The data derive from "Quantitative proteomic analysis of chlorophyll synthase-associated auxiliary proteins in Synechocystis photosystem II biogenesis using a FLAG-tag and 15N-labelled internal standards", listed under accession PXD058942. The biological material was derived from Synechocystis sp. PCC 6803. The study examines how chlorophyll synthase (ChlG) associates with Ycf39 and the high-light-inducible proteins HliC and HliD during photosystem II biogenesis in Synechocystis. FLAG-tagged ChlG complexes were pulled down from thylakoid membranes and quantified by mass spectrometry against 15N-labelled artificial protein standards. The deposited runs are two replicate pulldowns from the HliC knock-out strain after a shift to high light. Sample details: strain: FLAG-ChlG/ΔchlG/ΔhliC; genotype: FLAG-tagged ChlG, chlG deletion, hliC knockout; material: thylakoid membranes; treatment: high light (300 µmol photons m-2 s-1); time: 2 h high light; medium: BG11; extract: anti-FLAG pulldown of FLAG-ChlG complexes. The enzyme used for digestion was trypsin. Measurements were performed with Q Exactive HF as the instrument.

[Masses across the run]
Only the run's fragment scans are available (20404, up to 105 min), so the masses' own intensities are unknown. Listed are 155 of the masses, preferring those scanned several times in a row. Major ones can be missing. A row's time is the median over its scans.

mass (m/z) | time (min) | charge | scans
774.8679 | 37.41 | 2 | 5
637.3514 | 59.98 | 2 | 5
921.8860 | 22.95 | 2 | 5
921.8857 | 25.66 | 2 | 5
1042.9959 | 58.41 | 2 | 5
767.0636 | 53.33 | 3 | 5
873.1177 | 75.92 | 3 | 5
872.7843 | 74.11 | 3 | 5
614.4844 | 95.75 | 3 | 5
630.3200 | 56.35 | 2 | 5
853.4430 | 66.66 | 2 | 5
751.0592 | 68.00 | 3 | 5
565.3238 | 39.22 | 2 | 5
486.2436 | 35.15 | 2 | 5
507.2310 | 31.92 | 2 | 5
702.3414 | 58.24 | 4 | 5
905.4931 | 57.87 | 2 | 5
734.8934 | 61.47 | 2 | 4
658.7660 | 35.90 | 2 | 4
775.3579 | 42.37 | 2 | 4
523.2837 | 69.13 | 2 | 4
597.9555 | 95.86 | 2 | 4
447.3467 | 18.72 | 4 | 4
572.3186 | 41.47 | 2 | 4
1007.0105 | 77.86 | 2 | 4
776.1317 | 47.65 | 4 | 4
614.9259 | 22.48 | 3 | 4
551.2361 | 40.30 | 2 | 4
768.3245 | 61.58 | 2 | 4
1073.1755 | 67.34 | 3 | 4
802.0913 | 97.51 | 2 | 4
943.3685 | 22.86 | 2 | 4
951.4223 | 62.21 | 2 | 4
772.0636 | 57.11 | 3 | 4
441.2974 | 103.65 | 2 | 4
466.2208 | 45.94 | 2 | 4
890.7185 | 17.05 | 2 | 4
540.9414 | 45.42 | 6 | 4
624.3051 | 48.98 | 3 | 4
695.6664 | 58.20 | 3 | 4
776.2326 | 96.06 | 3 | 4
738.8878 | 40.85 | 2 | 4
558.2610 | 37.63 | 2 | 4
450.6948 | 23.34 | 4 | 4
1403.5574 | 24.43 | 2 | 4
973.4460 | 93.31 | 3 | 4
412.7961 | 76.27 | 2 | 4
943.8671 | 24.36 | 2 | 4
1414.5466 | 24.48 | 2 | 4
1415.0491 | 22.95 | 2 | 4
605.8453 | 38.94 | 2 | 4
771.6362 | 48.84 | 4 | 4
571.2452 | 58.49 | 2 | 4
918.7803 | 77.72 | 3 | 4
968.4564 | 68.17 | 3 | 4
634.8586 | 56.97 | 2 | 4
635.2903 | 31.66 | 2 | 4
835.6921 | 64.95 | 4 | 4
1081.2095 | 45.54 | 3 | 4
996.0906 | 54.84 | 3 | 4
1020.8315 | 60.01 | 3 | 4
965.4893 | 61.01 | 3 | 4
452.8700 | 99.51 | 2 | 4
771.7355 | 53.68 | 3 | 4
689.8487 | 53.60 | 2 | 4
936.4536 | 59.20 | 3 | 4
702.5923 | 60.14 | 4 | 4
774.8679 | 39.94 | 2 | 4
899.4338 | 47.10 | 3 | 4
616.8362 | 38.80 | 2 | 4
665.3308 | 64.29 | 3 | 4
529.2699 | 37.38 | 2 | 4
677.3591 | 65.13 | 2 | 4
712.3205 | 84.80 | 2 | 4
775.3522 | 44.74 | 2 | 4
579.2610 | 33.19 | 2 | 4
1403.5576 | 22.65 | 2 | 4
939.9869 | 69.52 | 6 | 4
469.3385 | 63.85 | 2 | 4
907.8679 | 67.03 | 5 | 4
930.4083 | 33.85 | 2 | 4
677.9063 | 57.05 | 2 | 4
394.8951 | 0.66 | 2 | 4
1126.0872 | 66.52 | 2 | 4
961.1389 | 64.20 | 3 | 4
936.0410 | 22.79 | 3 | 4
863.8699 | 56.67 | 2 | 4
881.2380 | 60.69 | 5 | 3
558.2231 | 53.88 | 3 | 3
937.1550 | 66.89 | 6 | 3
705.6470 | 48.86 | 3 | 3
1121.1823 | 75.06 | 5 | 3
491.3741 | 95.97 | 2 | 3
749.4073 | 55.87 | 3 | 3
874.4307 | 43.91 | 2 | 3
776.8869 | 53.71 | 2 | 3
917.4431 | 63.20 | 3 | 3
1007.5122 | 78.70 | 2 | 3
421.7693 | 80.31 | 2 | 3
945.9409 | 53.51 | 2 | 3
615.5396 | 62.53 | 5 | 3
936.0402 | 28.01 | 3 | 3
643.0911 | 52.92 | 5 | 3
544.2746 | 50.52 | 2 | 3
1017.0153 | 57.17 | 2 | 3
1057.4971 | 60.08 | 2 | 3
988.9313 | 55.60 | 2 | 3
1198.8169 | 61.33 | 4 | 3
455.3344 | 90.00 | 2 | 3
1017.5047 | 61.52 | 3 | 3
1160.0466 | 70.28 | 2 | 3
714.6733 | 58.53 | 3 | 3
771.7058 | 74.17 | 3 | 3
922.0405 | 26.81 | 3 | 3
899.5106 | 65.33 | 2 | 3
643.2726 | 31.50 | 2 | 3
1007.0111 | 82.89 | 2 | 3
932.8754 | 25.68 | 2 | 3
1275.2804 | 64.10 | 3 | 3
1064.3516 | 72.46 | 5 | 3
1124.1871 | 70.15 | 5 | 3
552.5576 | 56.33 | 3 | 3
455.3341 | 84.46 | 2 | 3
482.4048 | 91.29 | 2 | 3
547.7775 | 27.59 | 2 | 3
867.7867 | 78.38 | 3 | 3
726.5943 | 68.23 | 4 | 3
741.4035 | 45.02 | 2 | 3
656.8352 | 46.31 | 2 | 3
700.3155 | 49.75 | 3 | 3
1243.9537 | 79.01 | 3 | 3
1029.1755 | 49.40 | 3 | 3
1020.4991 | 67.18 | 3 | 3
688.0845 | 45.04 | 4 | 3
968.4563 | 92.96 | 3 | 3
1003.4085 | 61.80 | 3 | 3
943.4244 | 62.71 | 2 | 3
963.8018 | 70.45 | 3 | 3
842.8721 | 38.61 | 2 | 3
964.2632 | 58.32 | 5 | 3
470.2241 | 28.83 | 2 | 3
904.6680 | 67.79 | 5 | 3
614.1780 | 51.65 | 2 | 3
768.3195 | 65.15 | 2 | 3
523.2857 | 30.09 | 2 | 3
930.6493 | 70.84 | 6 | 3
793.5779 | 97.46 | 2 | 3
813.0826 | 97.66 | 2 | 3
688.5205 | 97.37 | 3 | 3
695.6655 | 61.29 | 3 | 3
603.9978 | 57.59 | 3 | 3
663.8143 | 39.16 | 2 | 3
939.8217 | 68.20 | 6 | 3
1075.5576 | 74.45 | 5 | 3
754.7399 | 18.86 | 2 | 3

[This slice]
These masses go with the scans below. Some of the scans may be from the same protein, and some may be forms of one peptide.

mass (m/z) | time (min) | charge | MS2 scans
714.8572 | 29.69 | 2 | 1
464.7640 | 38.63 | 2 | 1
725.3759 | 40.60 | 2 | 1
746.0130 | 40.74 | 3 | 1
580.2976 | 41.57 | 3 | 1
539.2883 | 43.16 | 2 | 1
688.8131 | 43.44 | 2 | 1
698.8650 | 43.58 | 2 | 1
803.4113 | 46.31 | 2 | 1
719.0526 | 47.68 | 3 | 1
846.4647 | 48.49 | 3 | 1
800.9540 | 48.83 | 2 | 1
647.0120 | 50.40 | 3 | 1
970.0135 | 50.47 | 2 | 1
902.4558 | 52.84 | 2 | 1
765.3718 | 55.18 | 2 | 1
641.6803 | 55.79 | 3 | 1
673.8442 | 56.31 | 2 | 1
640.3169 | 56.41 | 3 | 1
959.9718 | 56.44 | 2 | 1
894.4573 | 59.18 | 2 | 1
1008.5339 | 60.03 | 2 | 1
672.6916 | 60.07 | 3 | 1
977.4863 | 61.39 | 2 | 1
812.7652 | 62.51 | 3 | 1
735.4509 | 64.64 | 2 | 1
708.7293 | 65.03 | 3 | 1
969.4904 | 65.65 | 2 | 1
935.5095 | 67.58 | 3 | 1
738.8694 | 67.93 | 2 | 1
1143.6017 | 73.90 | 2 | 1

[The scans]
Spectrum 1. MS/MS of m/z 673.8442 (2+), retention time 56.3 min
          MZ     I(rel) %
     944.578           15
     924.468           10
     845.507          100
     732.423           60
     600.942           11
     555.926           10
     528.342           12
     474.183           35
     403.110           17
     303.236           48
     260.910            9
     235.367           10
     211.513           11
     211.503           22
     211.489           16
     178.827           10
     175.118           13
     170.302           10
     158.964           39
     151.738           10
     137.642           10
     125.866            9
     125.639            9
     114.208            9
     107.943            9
Best match: GDDDVLTITLER
Chance of being right: 0.90
Peak labels: 175.118 (y(1)) | 732.423 (y(6)) | 845.507 (y(7)) | 944.578 (y(8)) | 403.110 (b(4))

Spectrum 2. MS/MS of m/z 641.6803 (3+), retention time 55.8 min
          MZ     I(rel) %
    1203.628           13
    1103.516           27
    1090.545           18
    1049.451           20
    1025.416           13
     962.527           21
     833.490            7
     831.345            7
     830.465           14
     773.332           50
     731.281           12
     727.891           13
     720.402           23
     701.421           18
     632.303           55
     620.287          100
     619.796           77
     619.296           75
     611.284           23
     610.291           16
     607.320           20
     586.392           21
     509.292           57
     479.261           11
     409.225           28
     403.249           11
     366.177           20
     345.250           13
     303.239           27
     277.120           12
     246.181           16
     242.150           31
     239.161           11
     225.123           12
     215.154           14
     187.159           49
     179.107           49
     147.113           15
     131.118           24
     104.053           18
Best match: LQVEHLIEMEDAAVVVK
Chance of being right: 0.99
Peak labels: 147.113 (y(1)) | 246.181 (y(2)) | 345.250 (y(3)) | 586.392 (y(6)) | 701.421 (y(7)) | 830.465 (y(8)) | 1090.545 (y(10)) | 1203.628 (y(11)) | 242.150 (b(2)) | 607.320 (b(5)) | 720.402 (b(6)) | 833.490 (b(7)) | 962.527 (b(8)) | 225.123 (b(2)-17) | 366.177 (int. VEH) | 479.261 (int. VEHL) | 104.053 (immonium M)

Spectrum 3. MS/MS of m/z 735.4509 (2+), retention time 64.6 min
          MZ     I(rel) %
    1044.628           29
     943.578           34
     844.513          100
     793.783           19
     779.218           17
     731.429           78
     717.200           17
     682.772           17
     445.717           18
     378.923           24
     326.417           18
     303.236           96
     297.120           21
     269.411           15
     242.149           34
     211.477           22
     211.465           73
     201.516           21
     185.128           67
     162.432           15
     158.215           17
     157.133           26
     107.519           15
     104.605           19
Best match: LALQTVLGTAELIK
Chance of being right: 0.90
Peak labels: 731.429 (y(7)) | 844.513 (y(8)) | 943.578 (y(9)) | 1044.628 (y(10)) | 185.128 (b(2)) | 157.133 (a(2)) | 242.149 (int. LQ)

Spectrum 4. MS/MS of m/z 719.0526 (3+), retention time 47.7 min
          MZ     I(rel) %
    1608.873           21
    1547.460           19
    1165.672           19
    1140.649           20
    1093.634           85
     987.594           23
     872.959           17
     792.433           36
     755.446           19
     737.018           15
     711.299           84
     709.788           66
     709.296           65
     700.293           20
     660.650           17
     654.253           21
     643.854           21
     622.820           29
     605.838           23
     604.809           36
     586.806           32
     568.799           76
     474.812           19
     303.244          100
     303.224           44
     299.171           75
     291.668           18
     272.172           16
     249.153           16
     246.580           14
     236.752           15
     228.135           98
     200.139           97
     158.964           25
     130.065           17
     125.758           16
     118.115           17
Best match: not identified

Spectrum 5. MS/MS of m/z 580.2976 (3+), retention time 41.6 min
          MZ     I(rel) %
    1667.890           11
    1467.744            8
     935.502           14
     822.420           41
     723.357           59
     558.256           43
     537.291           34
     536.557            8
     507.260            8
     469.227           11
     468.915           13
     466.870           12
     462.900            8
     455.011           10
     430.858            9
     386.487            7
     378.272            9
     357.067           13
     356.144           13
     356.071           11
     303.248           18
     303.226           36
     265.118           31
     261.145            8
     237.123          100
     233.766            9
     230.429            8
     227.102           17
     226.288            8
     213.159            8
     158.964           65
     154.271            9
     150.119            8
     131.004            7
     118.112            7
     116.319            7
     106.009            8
Best match: TYAPEEIIVGEPHGAR
Chance of being right: 0.90
Peak labels: 537.291 (y(5)) | 723.357 (y(7)) | 822.420 (y(8)) | 935.502 (y(9)) | 265.118 (b(2)) | 237.123 (a(2)) | 213.159 (int. IV) | 227.102 (int. PE) | 356.144 (int. PEE) | 469.227 (int. PEEI)

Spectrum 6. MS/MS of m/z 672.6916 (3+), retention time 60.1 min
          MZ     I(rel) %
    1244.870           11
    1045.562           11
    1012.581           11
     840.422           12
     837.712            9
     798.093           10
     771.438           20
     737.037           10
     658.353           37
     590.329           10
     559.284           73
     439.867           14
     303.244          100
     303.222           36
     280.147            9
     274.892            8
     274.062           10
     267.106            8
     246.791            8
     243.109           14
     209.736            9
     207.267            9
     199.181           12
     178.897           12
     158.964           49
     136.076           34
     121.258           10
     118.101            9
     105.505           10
Best match: NQAEALVNYQLLVPATDR picked at isotope +1
Chance of being right: 0.90
Peak labels: 559.284 (y(5)) | 280.147 (y(5)(2+)) | 658.353 (y(6)) | 771.438 (y(7)) | 1012.581 (y(9)) | 243.109 (b(2)) | 840.422 (b(8)) | 136.076 (immonium Y)

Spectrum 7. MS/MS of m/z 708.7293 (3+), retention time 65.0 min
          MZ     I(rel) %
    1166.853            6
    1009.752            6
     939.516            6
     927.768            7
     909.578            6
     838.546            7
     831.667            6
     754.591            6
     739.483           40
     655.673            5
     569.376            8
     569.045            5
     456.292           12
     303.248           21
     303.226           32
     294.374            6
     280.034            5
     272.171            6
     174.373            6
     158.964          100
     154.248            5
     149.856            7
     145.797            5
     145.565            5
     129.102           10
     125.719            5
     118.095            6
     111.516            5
Best match: GVKPEDVTLEM[+15.9949]AVGLLALPR
Chance of being right: 0.90
Peak labels: 272.171 (y(2)) | 456.292 (y(4)) | 569.376 (y(5)) | 739.483 (y(7)) | 838.546 (y(8)) | 909.578 (y(9)) | 939.516 (b(9)) | 129.102 (a(2))

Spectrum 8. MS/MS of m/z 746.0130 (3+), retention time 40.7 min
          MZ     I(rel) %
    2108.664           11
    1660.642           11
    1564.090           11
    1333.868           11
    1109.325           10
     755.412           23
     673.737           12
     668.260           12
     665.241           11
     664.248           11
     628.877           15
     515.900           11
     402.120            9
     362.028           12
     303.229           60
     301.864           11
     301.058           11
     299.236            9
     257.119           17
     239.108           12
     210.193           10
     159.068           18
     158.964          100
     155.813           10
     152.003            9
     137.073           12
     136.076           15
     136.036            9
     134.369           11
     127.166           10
Best match: unassigned

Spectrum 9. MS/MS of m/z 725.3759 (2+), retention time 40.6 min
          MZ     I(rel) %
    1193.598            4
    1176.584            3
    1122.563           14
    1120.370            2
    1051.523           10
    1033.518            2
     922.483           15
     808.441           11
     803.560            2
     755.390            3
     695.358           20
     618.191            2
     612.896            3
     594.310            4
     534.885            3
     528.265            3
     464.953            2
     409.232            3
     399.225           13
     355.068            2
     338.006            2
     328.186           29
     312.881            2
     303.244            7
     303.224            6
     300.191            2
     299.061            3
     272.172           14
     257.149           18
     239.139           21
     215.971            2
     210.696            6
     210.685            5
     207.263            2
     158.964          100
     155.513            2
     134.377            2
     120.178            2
Best match: [+42.0106]-TIAAENLTANHPR
Chance of being right: 0.99
Peak labels: 272.172 (y(2)) | 409.232 (y(3)) | 594.310 (y(5)) | 695.358 (y(6)) | 808.441 (y(7)) | 922.483 (y(8)) | 1051.523 (y(9)) | 1122.563 (y(10)) | 1193.598 (y(11)) | 257.149 (b(2)) | 328.186 (b(3)) | 399.225 (b(4)) | 528.265 (b(5)) | 755.390 (b(7)) | 1033.518 (y(9)-18) | 1176.584 (y(11)-17) | 239.139 (b(2)-18) | 300.191 (a(3))

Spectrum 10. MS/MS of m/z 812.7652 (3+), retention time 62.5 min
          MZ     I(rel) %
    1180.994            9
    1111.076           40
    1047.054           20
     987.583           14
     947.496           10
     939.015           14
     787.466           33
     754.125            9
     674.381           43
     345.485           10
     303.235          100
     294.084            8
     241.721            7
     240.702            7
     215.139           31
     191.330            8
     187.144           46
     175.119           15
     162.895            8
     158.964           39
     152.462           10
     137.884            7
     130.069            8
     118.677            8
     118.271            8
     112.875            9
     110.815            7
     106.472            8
Best match: TLESEGVGRPSTYASIIGTIIDR picked at isotope +1
Chance of being right: 0.60
Not ruled out: another sequence or form, probability 0.40
Peak labels: 175.119 (y(1)) | 674.381 (y(6)) | 787.466 (y(7)) | 987.583 (y(9)) | 1111.076 (y(21)(2+)) | 215.139 (b(2)) | 187.144 (a(2))

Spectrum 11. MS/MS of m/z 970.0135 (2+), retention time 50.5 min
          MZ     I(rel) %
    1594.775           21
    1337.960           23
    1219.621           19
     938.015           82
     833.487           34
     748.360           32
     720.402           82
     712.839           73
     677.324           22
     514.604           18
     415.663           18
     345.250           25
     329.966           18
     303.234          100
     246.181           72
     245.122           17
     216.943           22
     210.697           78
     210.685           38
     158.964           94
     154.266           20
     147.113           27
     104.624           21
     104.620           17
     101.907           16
Compared with scan 2, the neutral mass is about 15.99 Da heavier. Recurring here: scan 2's b(6), b(7), y(1), y(2) and y(3). Shifted by that mass: that scan's y(11) to 1219.621.
Best match: LQVEHLIEM[+15.9949]EDAAVVVK
Chance of being right: 0.99
Peak labels: 147.113 (y(1)) | 246.181 (y(2)) | 345.250 (y(3)) | 1219.621 (y(11)) | 720.402 (b(6)) | 833.487 (b(7)) | 677.324 (b(11)(2+)) | 712.839 (b(12)(2+)) | 748.360 (b(13)(2+)) | 1594.775 (b(14)) | 938.015 (parent-64(2+))

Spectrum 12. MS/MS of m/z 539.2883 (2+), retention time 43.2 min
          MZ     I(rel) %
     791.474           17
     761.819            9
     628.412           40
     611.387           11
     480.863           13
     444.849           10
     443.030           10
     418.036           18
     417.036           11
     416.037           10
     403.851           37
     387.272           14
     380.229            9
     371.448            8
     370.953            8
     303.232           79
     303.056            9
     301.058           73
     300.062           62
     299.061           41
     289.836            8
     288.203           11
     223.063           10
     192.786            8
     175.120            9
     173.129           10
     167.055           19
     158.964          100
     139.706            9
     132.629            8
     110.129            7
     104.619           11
Best match: GDNYQLVLR
Chance of being right: 0.90
Peak labels: 175.120 (y(1)) | 288.203 (y(2)) | 387.272 (y(3)) | 628.412 (y(5)) | 791.474 (y(6)) | 611.387 (y(5)-17)

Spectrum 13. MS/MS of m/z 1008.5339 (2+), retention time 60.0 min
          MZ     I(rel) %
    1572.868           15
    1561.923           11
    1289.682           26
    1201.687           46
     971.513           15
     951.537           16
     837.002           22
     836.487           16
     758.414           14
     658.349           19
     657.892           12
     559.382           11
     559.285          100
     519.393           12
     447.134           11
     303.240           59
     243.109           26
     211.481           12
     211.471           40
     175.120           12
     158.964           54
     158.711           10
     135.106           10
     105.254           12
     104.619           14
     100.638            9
Best match: NQAEALVNYQLLVPATDR picked at isotope +1
Chance of being right: 0.90
Peak labels: 175.120 (y(1)) | 559.285 (y(5)) | 658.349 (y(6)) | 1289.682 (y(11)) | 1572.868 (y(14)) | 243.109 (b(2))

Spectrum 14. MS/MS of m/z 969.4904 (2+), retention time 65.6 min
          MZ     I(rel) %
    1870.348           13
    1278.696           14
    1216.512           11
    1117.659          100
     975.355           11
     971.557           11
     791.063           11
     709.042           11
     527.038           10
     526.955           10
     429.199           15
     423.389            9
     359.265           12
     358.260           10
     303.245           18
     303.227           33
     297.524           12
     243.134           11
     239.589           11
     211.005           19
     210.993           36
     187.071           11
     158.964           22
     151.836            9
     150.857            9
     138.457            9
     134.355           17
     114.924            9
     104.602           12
Best match: ELGETMC[+57.0215]PGSSALFVLVK
Chance of being right: 0.60
Not ruled out: another sequence or form, probability 0.40
Peak labels: 359.265 (y(3)) | 1117.659 (y(11)) | 243.134 (b(2)) | 429.199 (b(4))

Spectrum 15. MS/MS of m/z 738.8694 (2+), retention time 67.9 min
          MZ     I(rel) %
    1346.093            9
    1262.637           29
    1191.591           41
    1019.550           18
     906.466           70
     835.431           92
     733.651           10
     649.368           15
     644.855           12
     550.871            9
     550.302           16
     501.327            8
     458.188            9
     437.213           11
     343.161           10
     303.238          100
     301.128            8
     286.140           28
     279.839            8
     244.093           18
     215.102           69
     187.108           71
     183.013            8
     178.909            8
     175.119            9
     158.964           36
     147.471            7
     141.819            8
Best match: DVAGDLAGEVLFDR
Chance of being right: 0.99
Peak labels: 175.119 (y(1)) | 437.213 (y(3)) | 550.302 (y(4)) | 649.368 (y(5)) | 835.431 (y(7)) | 906.466 (y(8)) | 1019.550 (y(9)) | 1191.591 (y(11)) | 1262.637 (y(12)) | 215.102 (b(2)) | 286.140 (b(3)) | 343.161 (b(4)) | 458.188 (b(5)) | 187.108 (a(2)) | 244.093 (int. AGD)

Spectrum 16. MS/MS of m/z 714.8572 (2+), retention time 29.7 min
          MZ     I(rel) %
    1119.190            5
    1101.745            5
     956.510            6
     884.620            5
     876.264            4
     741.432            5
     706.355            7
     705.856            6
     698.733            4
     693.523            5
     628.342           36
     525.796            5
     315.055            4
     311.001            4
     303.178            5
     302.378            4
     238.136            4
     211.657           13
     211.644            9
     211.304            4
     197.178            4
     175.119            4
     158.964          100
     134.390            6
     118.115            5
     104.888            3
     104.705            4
Best match: QENTSQIPVEQR
Chance of being right: 0.90
Peak labels: 175.119 (y(1)) | 303.178 (y(2)) | 628.342 (y(5)) | 741.432 (y(6)) | 956.510 (y(8)) | 705.856 (parent-18(2+)) | 706.355 (parent-18(2+) isotope)

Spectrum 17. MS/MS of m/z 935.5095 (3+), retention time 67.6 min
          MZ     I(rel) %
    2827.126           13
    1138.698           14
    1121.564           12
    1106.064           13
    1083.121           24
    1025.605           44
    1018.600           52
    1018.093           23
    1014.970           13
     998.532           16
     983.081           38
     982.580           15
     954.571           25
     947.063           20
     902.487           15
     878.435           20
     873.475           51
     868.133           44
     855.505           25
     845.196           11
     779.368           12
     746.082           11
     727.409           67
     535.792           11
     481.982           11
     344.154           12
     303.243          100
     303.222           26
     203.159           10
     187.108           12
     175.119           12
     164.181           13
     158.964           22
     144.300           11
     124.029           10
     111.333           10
Best match: VSPDNQEAANVSEVLLLAVKPQVLDR
Chance of being right: 0.90
Peak labels: 175.119 (y(1)) | 727.409 (y(6)) | 855.505 (y(7)) | 954.571 (y(8)) | 1025.605 (y(9)) | 1138.698 (y(10)) | 947.063 (y(17)(2+)) | 982.580 (y(18)(2+)) | 1018.093 (y(19)(2+)) | 873.475 (y(24)(3+)) | 902.487 (y(25)(3+)) | 187.108 (b(2)) | 1018.600 (y(19)(2+) isotope)

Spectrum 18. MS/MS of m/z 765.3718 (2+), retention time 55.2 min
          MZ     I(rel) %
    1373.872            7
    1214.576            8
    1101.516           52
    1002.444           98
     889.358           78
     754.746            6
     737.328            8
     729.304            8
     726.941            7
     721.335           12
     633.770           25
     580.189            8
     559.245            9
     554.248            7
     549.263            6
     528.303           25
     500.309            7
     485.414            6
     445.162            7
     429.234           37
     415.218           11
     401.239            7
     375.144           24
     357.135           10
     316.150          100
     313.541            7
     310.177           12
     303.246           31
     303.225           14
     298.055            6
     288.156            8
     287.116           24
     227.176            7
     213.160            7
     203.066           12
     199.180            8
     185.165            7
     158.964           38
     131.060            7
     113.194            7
Best match: SDLIVIGYDDEYK
Chance of being right: 0.99
Peak labels: 310.177 (y(2)) | 554.248 (y(4)) | 889.358 (y(7)) | 1002.444 (y(8)) | 1101.516 (y(9)) | 203.066 (b(2)) | 316.150 (b(3)) | 429.234 (b(4)) | 528.303 (b(5)) | 288.156 (a(3)) | 401.239 (a(4)) | 500.309 (a(5)) | 185.165 (int. IV-28) | 199.180 (int. LI-28) | 213.160 (int. IV) | 227.176 (int. LI)

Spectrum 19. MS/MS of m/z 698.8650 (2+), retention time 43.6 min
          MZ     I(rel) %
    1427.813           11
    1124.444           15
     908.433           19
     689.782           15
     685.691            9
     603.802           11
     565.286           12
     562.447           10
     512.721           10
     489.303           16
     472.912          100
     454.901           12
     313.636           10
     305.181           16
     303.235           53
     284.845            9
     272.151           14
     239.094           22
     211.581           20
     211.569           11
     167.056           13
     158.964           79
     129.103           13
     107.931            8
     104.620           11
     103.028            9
Best match: VRDFQFDLATGK
Chance of being right: 0.60
Not ruled out: another sequence or form, probability 0.40
Peak labels: 305.181 (y(3)) | 489.303 (y(5)) | 908.433 (b(7)) | 129.103 (y(1)-18)

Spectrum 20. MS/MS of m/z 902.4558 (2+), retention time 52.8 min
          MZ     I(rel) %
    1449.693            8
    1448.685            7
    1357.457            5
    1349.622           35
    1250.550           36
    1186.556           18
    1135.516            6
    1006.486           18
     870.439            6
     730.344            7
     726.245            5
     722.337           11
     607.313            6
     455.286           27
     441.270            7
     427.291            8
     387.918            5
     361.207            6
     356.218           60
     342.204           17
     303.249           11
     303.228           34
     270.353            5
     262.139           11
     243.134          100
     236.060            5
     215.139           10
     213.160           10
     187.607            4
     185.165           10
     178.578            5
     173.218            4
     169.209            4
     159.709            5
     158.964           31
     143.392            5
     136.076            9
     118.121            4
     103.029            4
Best match: IEIVVDEGQVDM[+15.9949]VVDK
Chance of being right: 0.99
Peak labels: 262.139 (y(2)) | 361.207 (y(3)) | 607.313 (y(5)) | 722.337 (y(6)) | 1006.486 (y(9)) | 1250.550 (y(11)) | 1349.622 (y(12)) | 1448.685 (y(13)) | 243.134 (b(2)) | 356.218 (b(3)) | 455.286 (b(4)) | 1186.556 (y(11)-64) | 215.139 (a(2)) | 427.291 (a(4)) | 185.165 (int. IV-28) | 213.160 (int. IV) | 342.204 (int. EIV) | 441.270 (int. EIVV) | 1449.693 (y(13) isotope)

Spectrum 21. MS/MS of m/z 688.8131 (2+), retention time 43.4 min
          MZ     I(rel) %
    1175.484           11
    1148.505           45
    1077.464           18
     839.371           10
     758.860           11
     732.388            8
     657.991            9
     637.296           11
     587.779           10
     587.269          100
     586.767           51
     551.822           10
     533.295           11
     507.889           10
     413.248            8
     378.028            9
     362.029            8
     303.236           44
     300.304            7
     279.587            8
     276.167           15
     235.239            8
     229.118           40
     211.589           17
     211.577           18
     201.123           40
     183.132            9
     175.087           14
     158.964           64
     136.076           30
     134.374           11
Best match: VEADDDLLDDTR
Chance of being right: 0.90
Peak labels: 276.167 (y(2)) | 732.388 (y(6)) | 1077.464 (y(9)) | 1148.505 (y(10)) | 229.118 (b(2)) | 201.123 (a(2))

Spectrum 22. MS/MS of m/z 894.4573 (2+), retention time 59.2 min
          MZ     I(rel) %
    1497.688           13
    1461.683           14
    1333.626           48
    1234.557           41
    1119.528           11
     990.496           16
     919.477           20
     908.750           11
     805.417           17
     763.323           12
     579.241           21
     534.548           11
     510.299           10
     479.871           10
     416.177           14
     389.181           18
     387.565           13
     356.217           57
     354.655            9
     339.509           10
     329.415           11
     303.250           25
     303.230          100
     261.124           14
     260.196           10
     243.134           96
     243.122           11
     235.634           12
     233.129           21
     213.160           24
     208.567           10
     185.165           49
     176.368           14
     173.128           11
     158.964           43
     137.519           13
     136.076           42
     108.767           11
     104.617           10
Relative to scan 20, the neutral mass is about 16.00 Da lighter. Shared peaks include scan 20's b(2) and b(3). Moved by the same mass: scan 20's y(9) to 990.496, y(11) to 1234.557, y(12) to 1333.626.
Best match: IEIVVDEGQVDMVVDK
Chance of being right: 0.90
Peak labels: 805.417 (y(7)) | 990.496 (y(9)) | 1119.528 (y(10)) | 1234.557 (y(11)) | 1333.626 (y(12)) | 243.134 (b(2)) | 356.217 (b(3))

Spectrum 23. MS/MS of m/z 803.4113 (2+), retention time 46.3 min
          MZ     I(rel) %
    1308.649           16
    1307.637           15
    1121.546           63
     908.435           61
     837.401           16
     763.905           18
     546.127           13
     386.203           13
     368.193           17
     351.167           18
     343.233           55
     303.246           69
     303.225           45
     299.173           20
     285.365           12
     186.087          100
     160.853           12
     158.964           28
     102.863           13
Best match: ANLSVNVAYDTDPVK
Chance of being right: 0.99
Peak labels: 343.233 (y(3)) | 837.401 (y(7)) | 908.435 (y(8)) | 1121.546 (y(10)) | 1307.637 (y(12)) | 186.087 (b(2)) | 299.173 (b(3)) | 386.203 (b(4)) | 368.193 (b(4)-18) | 1308.649 (y(12) isotope)

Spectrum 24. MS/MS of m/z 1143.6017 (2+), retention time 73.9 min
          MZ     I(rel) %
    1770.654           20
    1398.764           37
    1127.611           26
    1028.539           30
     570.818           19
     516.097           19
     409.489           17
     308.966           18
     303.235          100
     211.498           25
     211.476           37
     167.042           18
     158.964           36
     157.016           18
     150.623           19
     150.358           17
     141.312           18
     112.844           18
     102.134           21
Best match: TENWLEIGTIVAAQGIQGEVR picked at isotope +2
Chance of being right: 0.60
Not ruled out: another sequence or form, probability 0.40
Peak labels: 1028.539 (y(10)) | 1127.611 (y(11)) | 1398.764 (y(14))

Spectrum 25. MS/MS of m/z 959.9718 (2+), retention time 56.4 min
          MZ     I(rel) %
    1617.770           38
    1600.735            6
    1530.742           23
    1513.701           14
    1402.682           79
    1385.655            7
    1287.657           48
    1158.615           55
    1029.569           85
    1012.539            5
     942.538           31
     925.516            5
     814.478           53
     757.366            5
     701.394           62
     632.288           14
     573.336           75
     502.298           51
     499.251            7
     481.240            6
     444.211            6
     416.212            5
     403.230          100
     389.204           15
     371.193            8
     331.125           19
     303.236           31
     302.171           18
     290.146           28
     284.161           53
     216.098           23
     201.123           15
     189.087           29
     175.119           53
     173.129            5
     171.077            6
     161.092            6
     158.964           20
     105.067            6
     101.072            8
Best match: TSLSQDEESQLQAVLDR
Chance of being right: 0.99
Peak labels: 175.119 (y(1)) | 290.146 (y(2)) | 403.230 (y(3)) | 502.298 (y(4)) | 573.336 (y(5)) | 701.394 (y(6)) | 814.478 (y(7)) | 942.538 (y(8)) | 1029.569 (y(9)) | 1158.615 (y(10)) | 1287.657 (y(11)) | 1402.682 (y(12)) | 1530.742 (y(13)) | 1617.770 (y(14)) | 189.087 (b(2)) | 302.171 (b(3)) | 389.204 (b(4)) | 632.288 (b(6)) | 925.516 (y(8)-17) | 1012.539 (y(9)-17) | 1385.655 (y(12)-17) | 1513.701 (y(13)-17) | 757.366 (y(13)-17(2+)) | 1600.735 (y(14)-17) | 171.077 (b(2)-18) | 284.161 (b(3)-18) | 371.193 (b(4)-18) | 499.251 (b(5)-18) | 161.092 (a(2)) | 173.129 (int. SL-28) | 201.123 (int. SL) | 216.098 (int. SQ) | 331.125 (int. SQD) | 416.212 (int. SLSQ) | 444.211 (int. LSQD) | 101.072 (immonium Q)

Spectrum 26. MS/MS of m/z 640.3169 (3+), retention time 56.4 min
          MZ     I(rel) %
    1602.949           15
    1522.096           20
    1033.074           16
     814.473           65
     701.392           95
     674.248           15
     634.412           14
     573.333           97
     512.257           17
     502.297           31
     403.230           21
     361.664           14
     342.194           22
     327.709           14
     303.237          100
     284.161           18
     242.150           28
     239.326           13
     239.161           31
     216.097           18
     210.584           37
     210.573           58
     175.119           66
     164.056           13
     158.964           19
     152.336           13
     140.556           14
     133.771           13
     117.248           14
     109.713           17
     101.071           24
The same neutral mass as scan 25, at another charge and at about the same time. Shared peaks include scan 25's y(1), y(3), y(4), y(5), y(6) and y(7).
Best match: TSLSQDEESQLQAVLDR
Chance of being right: 0.90
Peak labels: 175.119 (y(1)) | 403.230 (y(3)) | 502.297 (y(4)) | 573.333 (y(5)) | 701.392 (y(6)) | 814.473 (y(7)) | 342.194 (y(6)-18(2+)) | 284.161 (b(3)-18) | 216.097 (int. SQ) | 242.150 (int. QL) | 101.071 (immonium Q)

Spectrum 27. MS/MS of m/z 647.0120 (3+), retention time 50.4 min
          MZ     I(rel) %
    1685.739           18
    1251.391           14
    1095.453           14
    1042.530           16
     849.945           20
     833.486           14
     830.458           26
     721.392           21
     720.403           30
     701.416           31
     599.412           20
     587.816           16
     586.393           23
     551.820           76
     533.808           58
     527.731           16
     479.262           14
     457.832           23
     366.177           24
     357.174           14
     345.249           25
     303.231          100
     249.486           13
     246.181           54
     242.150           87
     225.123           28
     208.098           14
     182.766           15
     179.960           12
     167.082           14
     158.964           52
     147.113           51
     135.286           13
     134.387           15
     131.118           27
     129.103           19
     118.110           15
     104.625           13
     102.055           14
The same neutral mass as scan 11, at another charge and at about the same time. Shared peaks include that scan's b(6), b(7), y(1), y(2) and y(3).
Best match: LQVEHLIEM[+15.9949]EDAAVVVK
Chance of being right: 0.99
Peak labels: 147.113 (y(1)) | 246.181 (y(2)) | 345.249 (y(3)) | 586.393 (y(6)) | 701.416 (y(7)) | 830.458 (y(8)) | 242.150 (b(2)) | 720.403 (b(6)) | 833.486 (b(7)) | 129.103 (y(1)-18) | 225.123 (b(2)-17) | 357.174 (int. QVE) | 366.177 (int. VEH) | 479.262 (int. VEHL) | 102.055 (immonium E)

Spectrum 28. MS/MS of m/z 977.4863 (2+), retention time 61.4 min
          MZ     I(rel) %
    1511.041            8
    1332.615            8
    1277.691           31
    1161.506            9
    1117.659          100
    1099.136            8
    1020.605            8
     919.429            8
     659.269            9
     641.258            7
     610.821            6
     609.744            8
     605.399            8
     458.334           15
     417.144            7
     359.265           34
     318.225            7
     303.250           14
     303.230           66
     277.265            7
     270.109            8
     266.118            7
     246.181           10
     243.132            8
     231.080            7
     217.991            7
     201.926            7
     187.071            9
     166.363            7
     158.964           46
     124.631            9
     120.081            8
Best match: ELGETM[+15.9949]C[+57.0215]PGSSALFVLVK
Chance of being right: 0.90
Peak labels: 246.181 (y(2)) | 359.265 (y(3)) | 458.334 (y(4)) | 605.399 (y(5)) | 1020.605 (y(10)) | 1117.659 (y(11)) | 1277.691 (y(12)) | 243.132 (b(2)) | 659.269 (b(6)-18) | 187.071 (int. GE) | 120.081 (immonium F)

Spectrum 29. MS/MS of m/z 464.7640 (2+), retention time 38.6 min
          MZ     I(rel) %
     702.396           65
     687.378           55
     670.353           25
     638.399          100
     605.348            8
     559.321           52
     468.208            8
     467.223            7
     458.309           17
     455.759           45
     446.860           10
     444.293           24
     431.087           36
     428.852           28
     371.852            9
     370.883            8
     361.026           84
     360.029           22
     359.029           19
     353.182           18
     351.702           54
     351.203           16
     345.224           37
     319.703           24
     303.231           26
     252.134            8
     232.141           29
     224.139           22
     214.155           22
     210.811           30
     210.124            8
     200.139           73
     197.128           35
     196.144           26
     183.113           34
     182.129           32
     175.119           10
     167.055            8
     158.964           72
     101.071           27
Best match: QLQDVLGR
Chance of being right: 0.99
Peak labels: 175.119 (y(1)) | 232.141 (y(2)) | 345.224 (y(3)) | 444.293 (y(4)) | 559.321 (y(5)) | 687.378 (y(6)) | 670.353 (y(6)-17) | 224.139 (b(2)-18) | 353.182 (b(3)-17) | 467.223 (b(4)-18) | 468.208 (b(4)-17) | 101.071 (a(1)) | 214.155 (a(2)) | 455.759 (parent-18(2+))

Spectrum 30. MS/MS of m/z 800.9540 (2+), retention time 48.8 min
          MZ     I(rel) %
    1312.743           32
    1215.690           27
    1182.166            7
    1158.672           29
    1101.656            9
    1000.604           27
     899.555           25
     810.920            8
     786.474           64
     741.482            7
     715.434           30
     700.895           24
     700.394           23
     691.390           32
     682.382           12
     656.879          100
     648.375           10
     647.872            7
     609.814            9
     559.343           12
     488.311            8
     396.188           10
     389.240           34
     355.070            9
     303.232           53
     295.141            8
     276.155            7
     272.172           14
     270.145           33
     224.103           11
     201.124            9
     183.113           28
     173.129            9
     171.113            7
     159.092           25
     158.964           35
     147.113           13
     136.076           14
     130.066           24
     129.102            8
Best match: VTSPGGTTIAGVAVLEK picked at isotope +1
Chance of being right: 0.99
Peak labels: 147.113 (y(1)) | 276.155 (y(2)) | 389.240 (y(3)) | 488.311 (y(4)) | 559.343 (y(5)) | 715.434 (y(7)) | 786.474 (y(8)) | 899.555 (y(9)) | 1000.604 (y(10)) | 1101.656 (y(11)) | 1158.672 (y(12)) | 1215.690 (y(13)) | 1312.743 (y(14)) | 656.879 (y(14)(2+)) | 700.394 (y(15)(2+)) | 201.124 (b(2)) | 129.102 (y(1)-18) | 647.872 (y(14)-18(2+)) | 691.390 (y(15)-18(2+)) | 183.113 (b(2)-18) | 270.145 (b(3)-18) | 173.129 (a(2)) | 171.113 (int. VA) | 648.375 (y(14)-18(2+) isotope) | 700.895 (y(15)(2+) isotope)

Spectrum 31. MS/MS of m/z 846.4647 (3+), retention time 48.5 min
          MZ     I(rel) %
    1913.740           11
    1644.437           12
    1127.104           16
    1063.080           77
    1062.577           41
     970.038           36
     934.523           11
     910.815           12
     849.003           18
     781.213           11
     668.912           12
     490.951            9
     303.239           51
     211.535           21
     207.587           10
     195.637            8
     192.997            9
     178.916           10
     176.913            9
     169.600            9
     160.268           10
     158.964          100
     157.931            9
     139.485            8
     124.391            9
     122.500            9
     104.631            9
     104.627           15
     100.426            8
Best match: VGGIVATVMPHGVLFRGGDEQKIR picked at isotope +1
Chance of being right: 0.40
Not ruled out: another sequence or form, probability 0.60
Peak labels: 970.038 (y(17)(2+)) | 1062.577 (b(11))

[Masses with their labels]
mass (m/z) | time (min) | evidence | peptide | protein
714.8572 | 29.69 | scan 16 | QENTSQIPVEQR | Slr0765 protein (Q55987)
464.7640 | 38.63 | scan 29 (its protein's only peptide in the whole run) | QLQDVLGR | psbY (rests on one peptide)
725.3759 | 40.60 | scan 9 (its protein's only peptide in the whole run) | [+42.0106]-TIAAENLTANHPR | ctaD (rests on one peptide)
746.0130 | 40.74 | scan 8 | unknown | -
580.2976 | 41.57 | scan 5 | TYAPEEIIVGEPHGAR | proC
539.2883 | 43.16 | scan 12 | GDNYQLVLR | rpoC2
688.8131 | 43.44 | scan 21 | VEADDDLLDDTR | rpoC2
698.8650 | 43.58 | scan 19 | VRDFQFDLATGK (uncertain) | Slr1220 protein (P73463), if the peptide is right
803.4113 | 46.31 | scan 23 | ANLSVNVAYDTDPVK | Slr0765 protein (Q55987)
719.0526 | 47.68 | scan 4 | unknown | -
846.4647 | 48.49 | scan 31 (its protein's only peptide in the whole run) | VGGIVATVMPHGVLFRGGDEQKIR picked at isotope +1 (only a guess) | site-specific DNA-methyltransferase (adenine-specific) (Q6YRQ9), if the peptide is right (rests on one peptide)
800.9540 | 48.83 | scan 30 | VTSPGGTTIAGVAVLEK picked at isotope +1 | proC
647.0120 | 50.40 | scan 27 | LQVEHLIEM[+15.9949]EDAAVVVK | Sll1106 protein (P74720)
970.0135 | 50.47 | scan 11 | LQVEHLIEM[+15.9949]EDAAVVVK | Sll1106 protein (P74720)
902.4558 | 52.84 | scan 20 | IEIVVDEGQVDM[+15.9949]VVDK | glnB
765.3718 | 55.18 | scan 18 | SDLIVIGYDDEYK | Sll1106 protein (P74720)
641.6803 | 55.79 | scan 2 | LQVEHLIEMEDAAVVVK | Sll1106 protein (P74720)
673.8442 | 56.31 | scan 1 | GDDDVLTITLER | topA
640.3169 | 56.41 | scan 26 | TSLSQDEESQLQAVLDR | Sll1106 protein (P74720)
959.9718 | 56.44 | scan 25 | TSLSQDEESQLQAVLDR | Sll1106 protein (P74720)
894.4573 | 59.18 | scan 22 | IEIVVDEGQVDMVVDK | glnB
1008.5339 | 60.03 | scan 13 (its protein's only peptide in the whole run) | NQAEALVNYQLLVPATDR picked at isotope +1 | rimM (rests on one peptide)
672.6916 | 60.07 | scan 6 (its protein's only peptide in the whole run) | NQAEALVNYQLLVPATDR picked at isotope +1 | rimM (rests on one peptide)
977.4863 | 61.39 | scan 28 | ELGETM[+15.9949]C[+57.0215]PGSSALFVLVK | Sll1106 protein (P74720)
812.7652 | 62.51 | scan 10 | TLESEGVGRPSTYASIIGTIIDR picked at isotope +1 (uncertain) | topA, if the peptide is right
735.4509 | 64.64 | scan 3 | LALQTVLGTAELIK | proC
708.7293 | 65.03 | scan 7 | GVKPEDVTLEM[+15.9949]AVGLLALPR | topA
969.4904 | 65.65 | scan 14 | ELGETMC[+57.0215]PGSSALFVLVK (uncertain) | Sll1106 protein (P74720), if the peptide is right
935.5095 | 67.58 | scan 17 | VSPDNQEAANVSEVLLLAVKPQVLDR | proC
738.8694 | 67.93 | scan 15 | DVAGDLAGEVLFDR | rpoC2
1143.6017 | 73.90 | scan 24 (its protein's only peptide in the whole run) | TENWLEIGTIVAAQGIQGEVR picked at isotope +2 (uncertain) | rimM, if the peptide is right (rests on one peptide)

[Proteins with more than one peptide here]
- Scans 1 and 7: 2 peptides of DNA topoisomerase 1 (topA, P73810). These scans cover residues 701-720 and 759-770 of its 898 residues. Scan 10 may belong here too.
- Scans 2, 11, 18, 25, 26, 27 and 28: 4 peptides of Sll1106 protein (sll1106, P74720). These scans cover residues 2-14, 25-41, 106-123 and 144-160 of its 171 residues. Scan 14 may belong here too.
- Scans 3, 5, 17 and 30: 4 peptides of Pyrroline-5-carboxylate reductase (proC, P74572). These scans cover residues 26-41, 53-78, 201-214 and 227-243 of its 267 residues.
- Scans 12, 15 and 21: 3 peptides of DNA-directed RNA polymerase subunit beta' (rpoC2, P73334). These scans cover residues 437-450, 931-939 and 1266-1277 of its 1317 residues.
- Scans 16 and 23: 2 peptides of Slr0765 protein (slr0765, Q55987). These scans cover residues 89-100 and 498-512 of its 617 residues.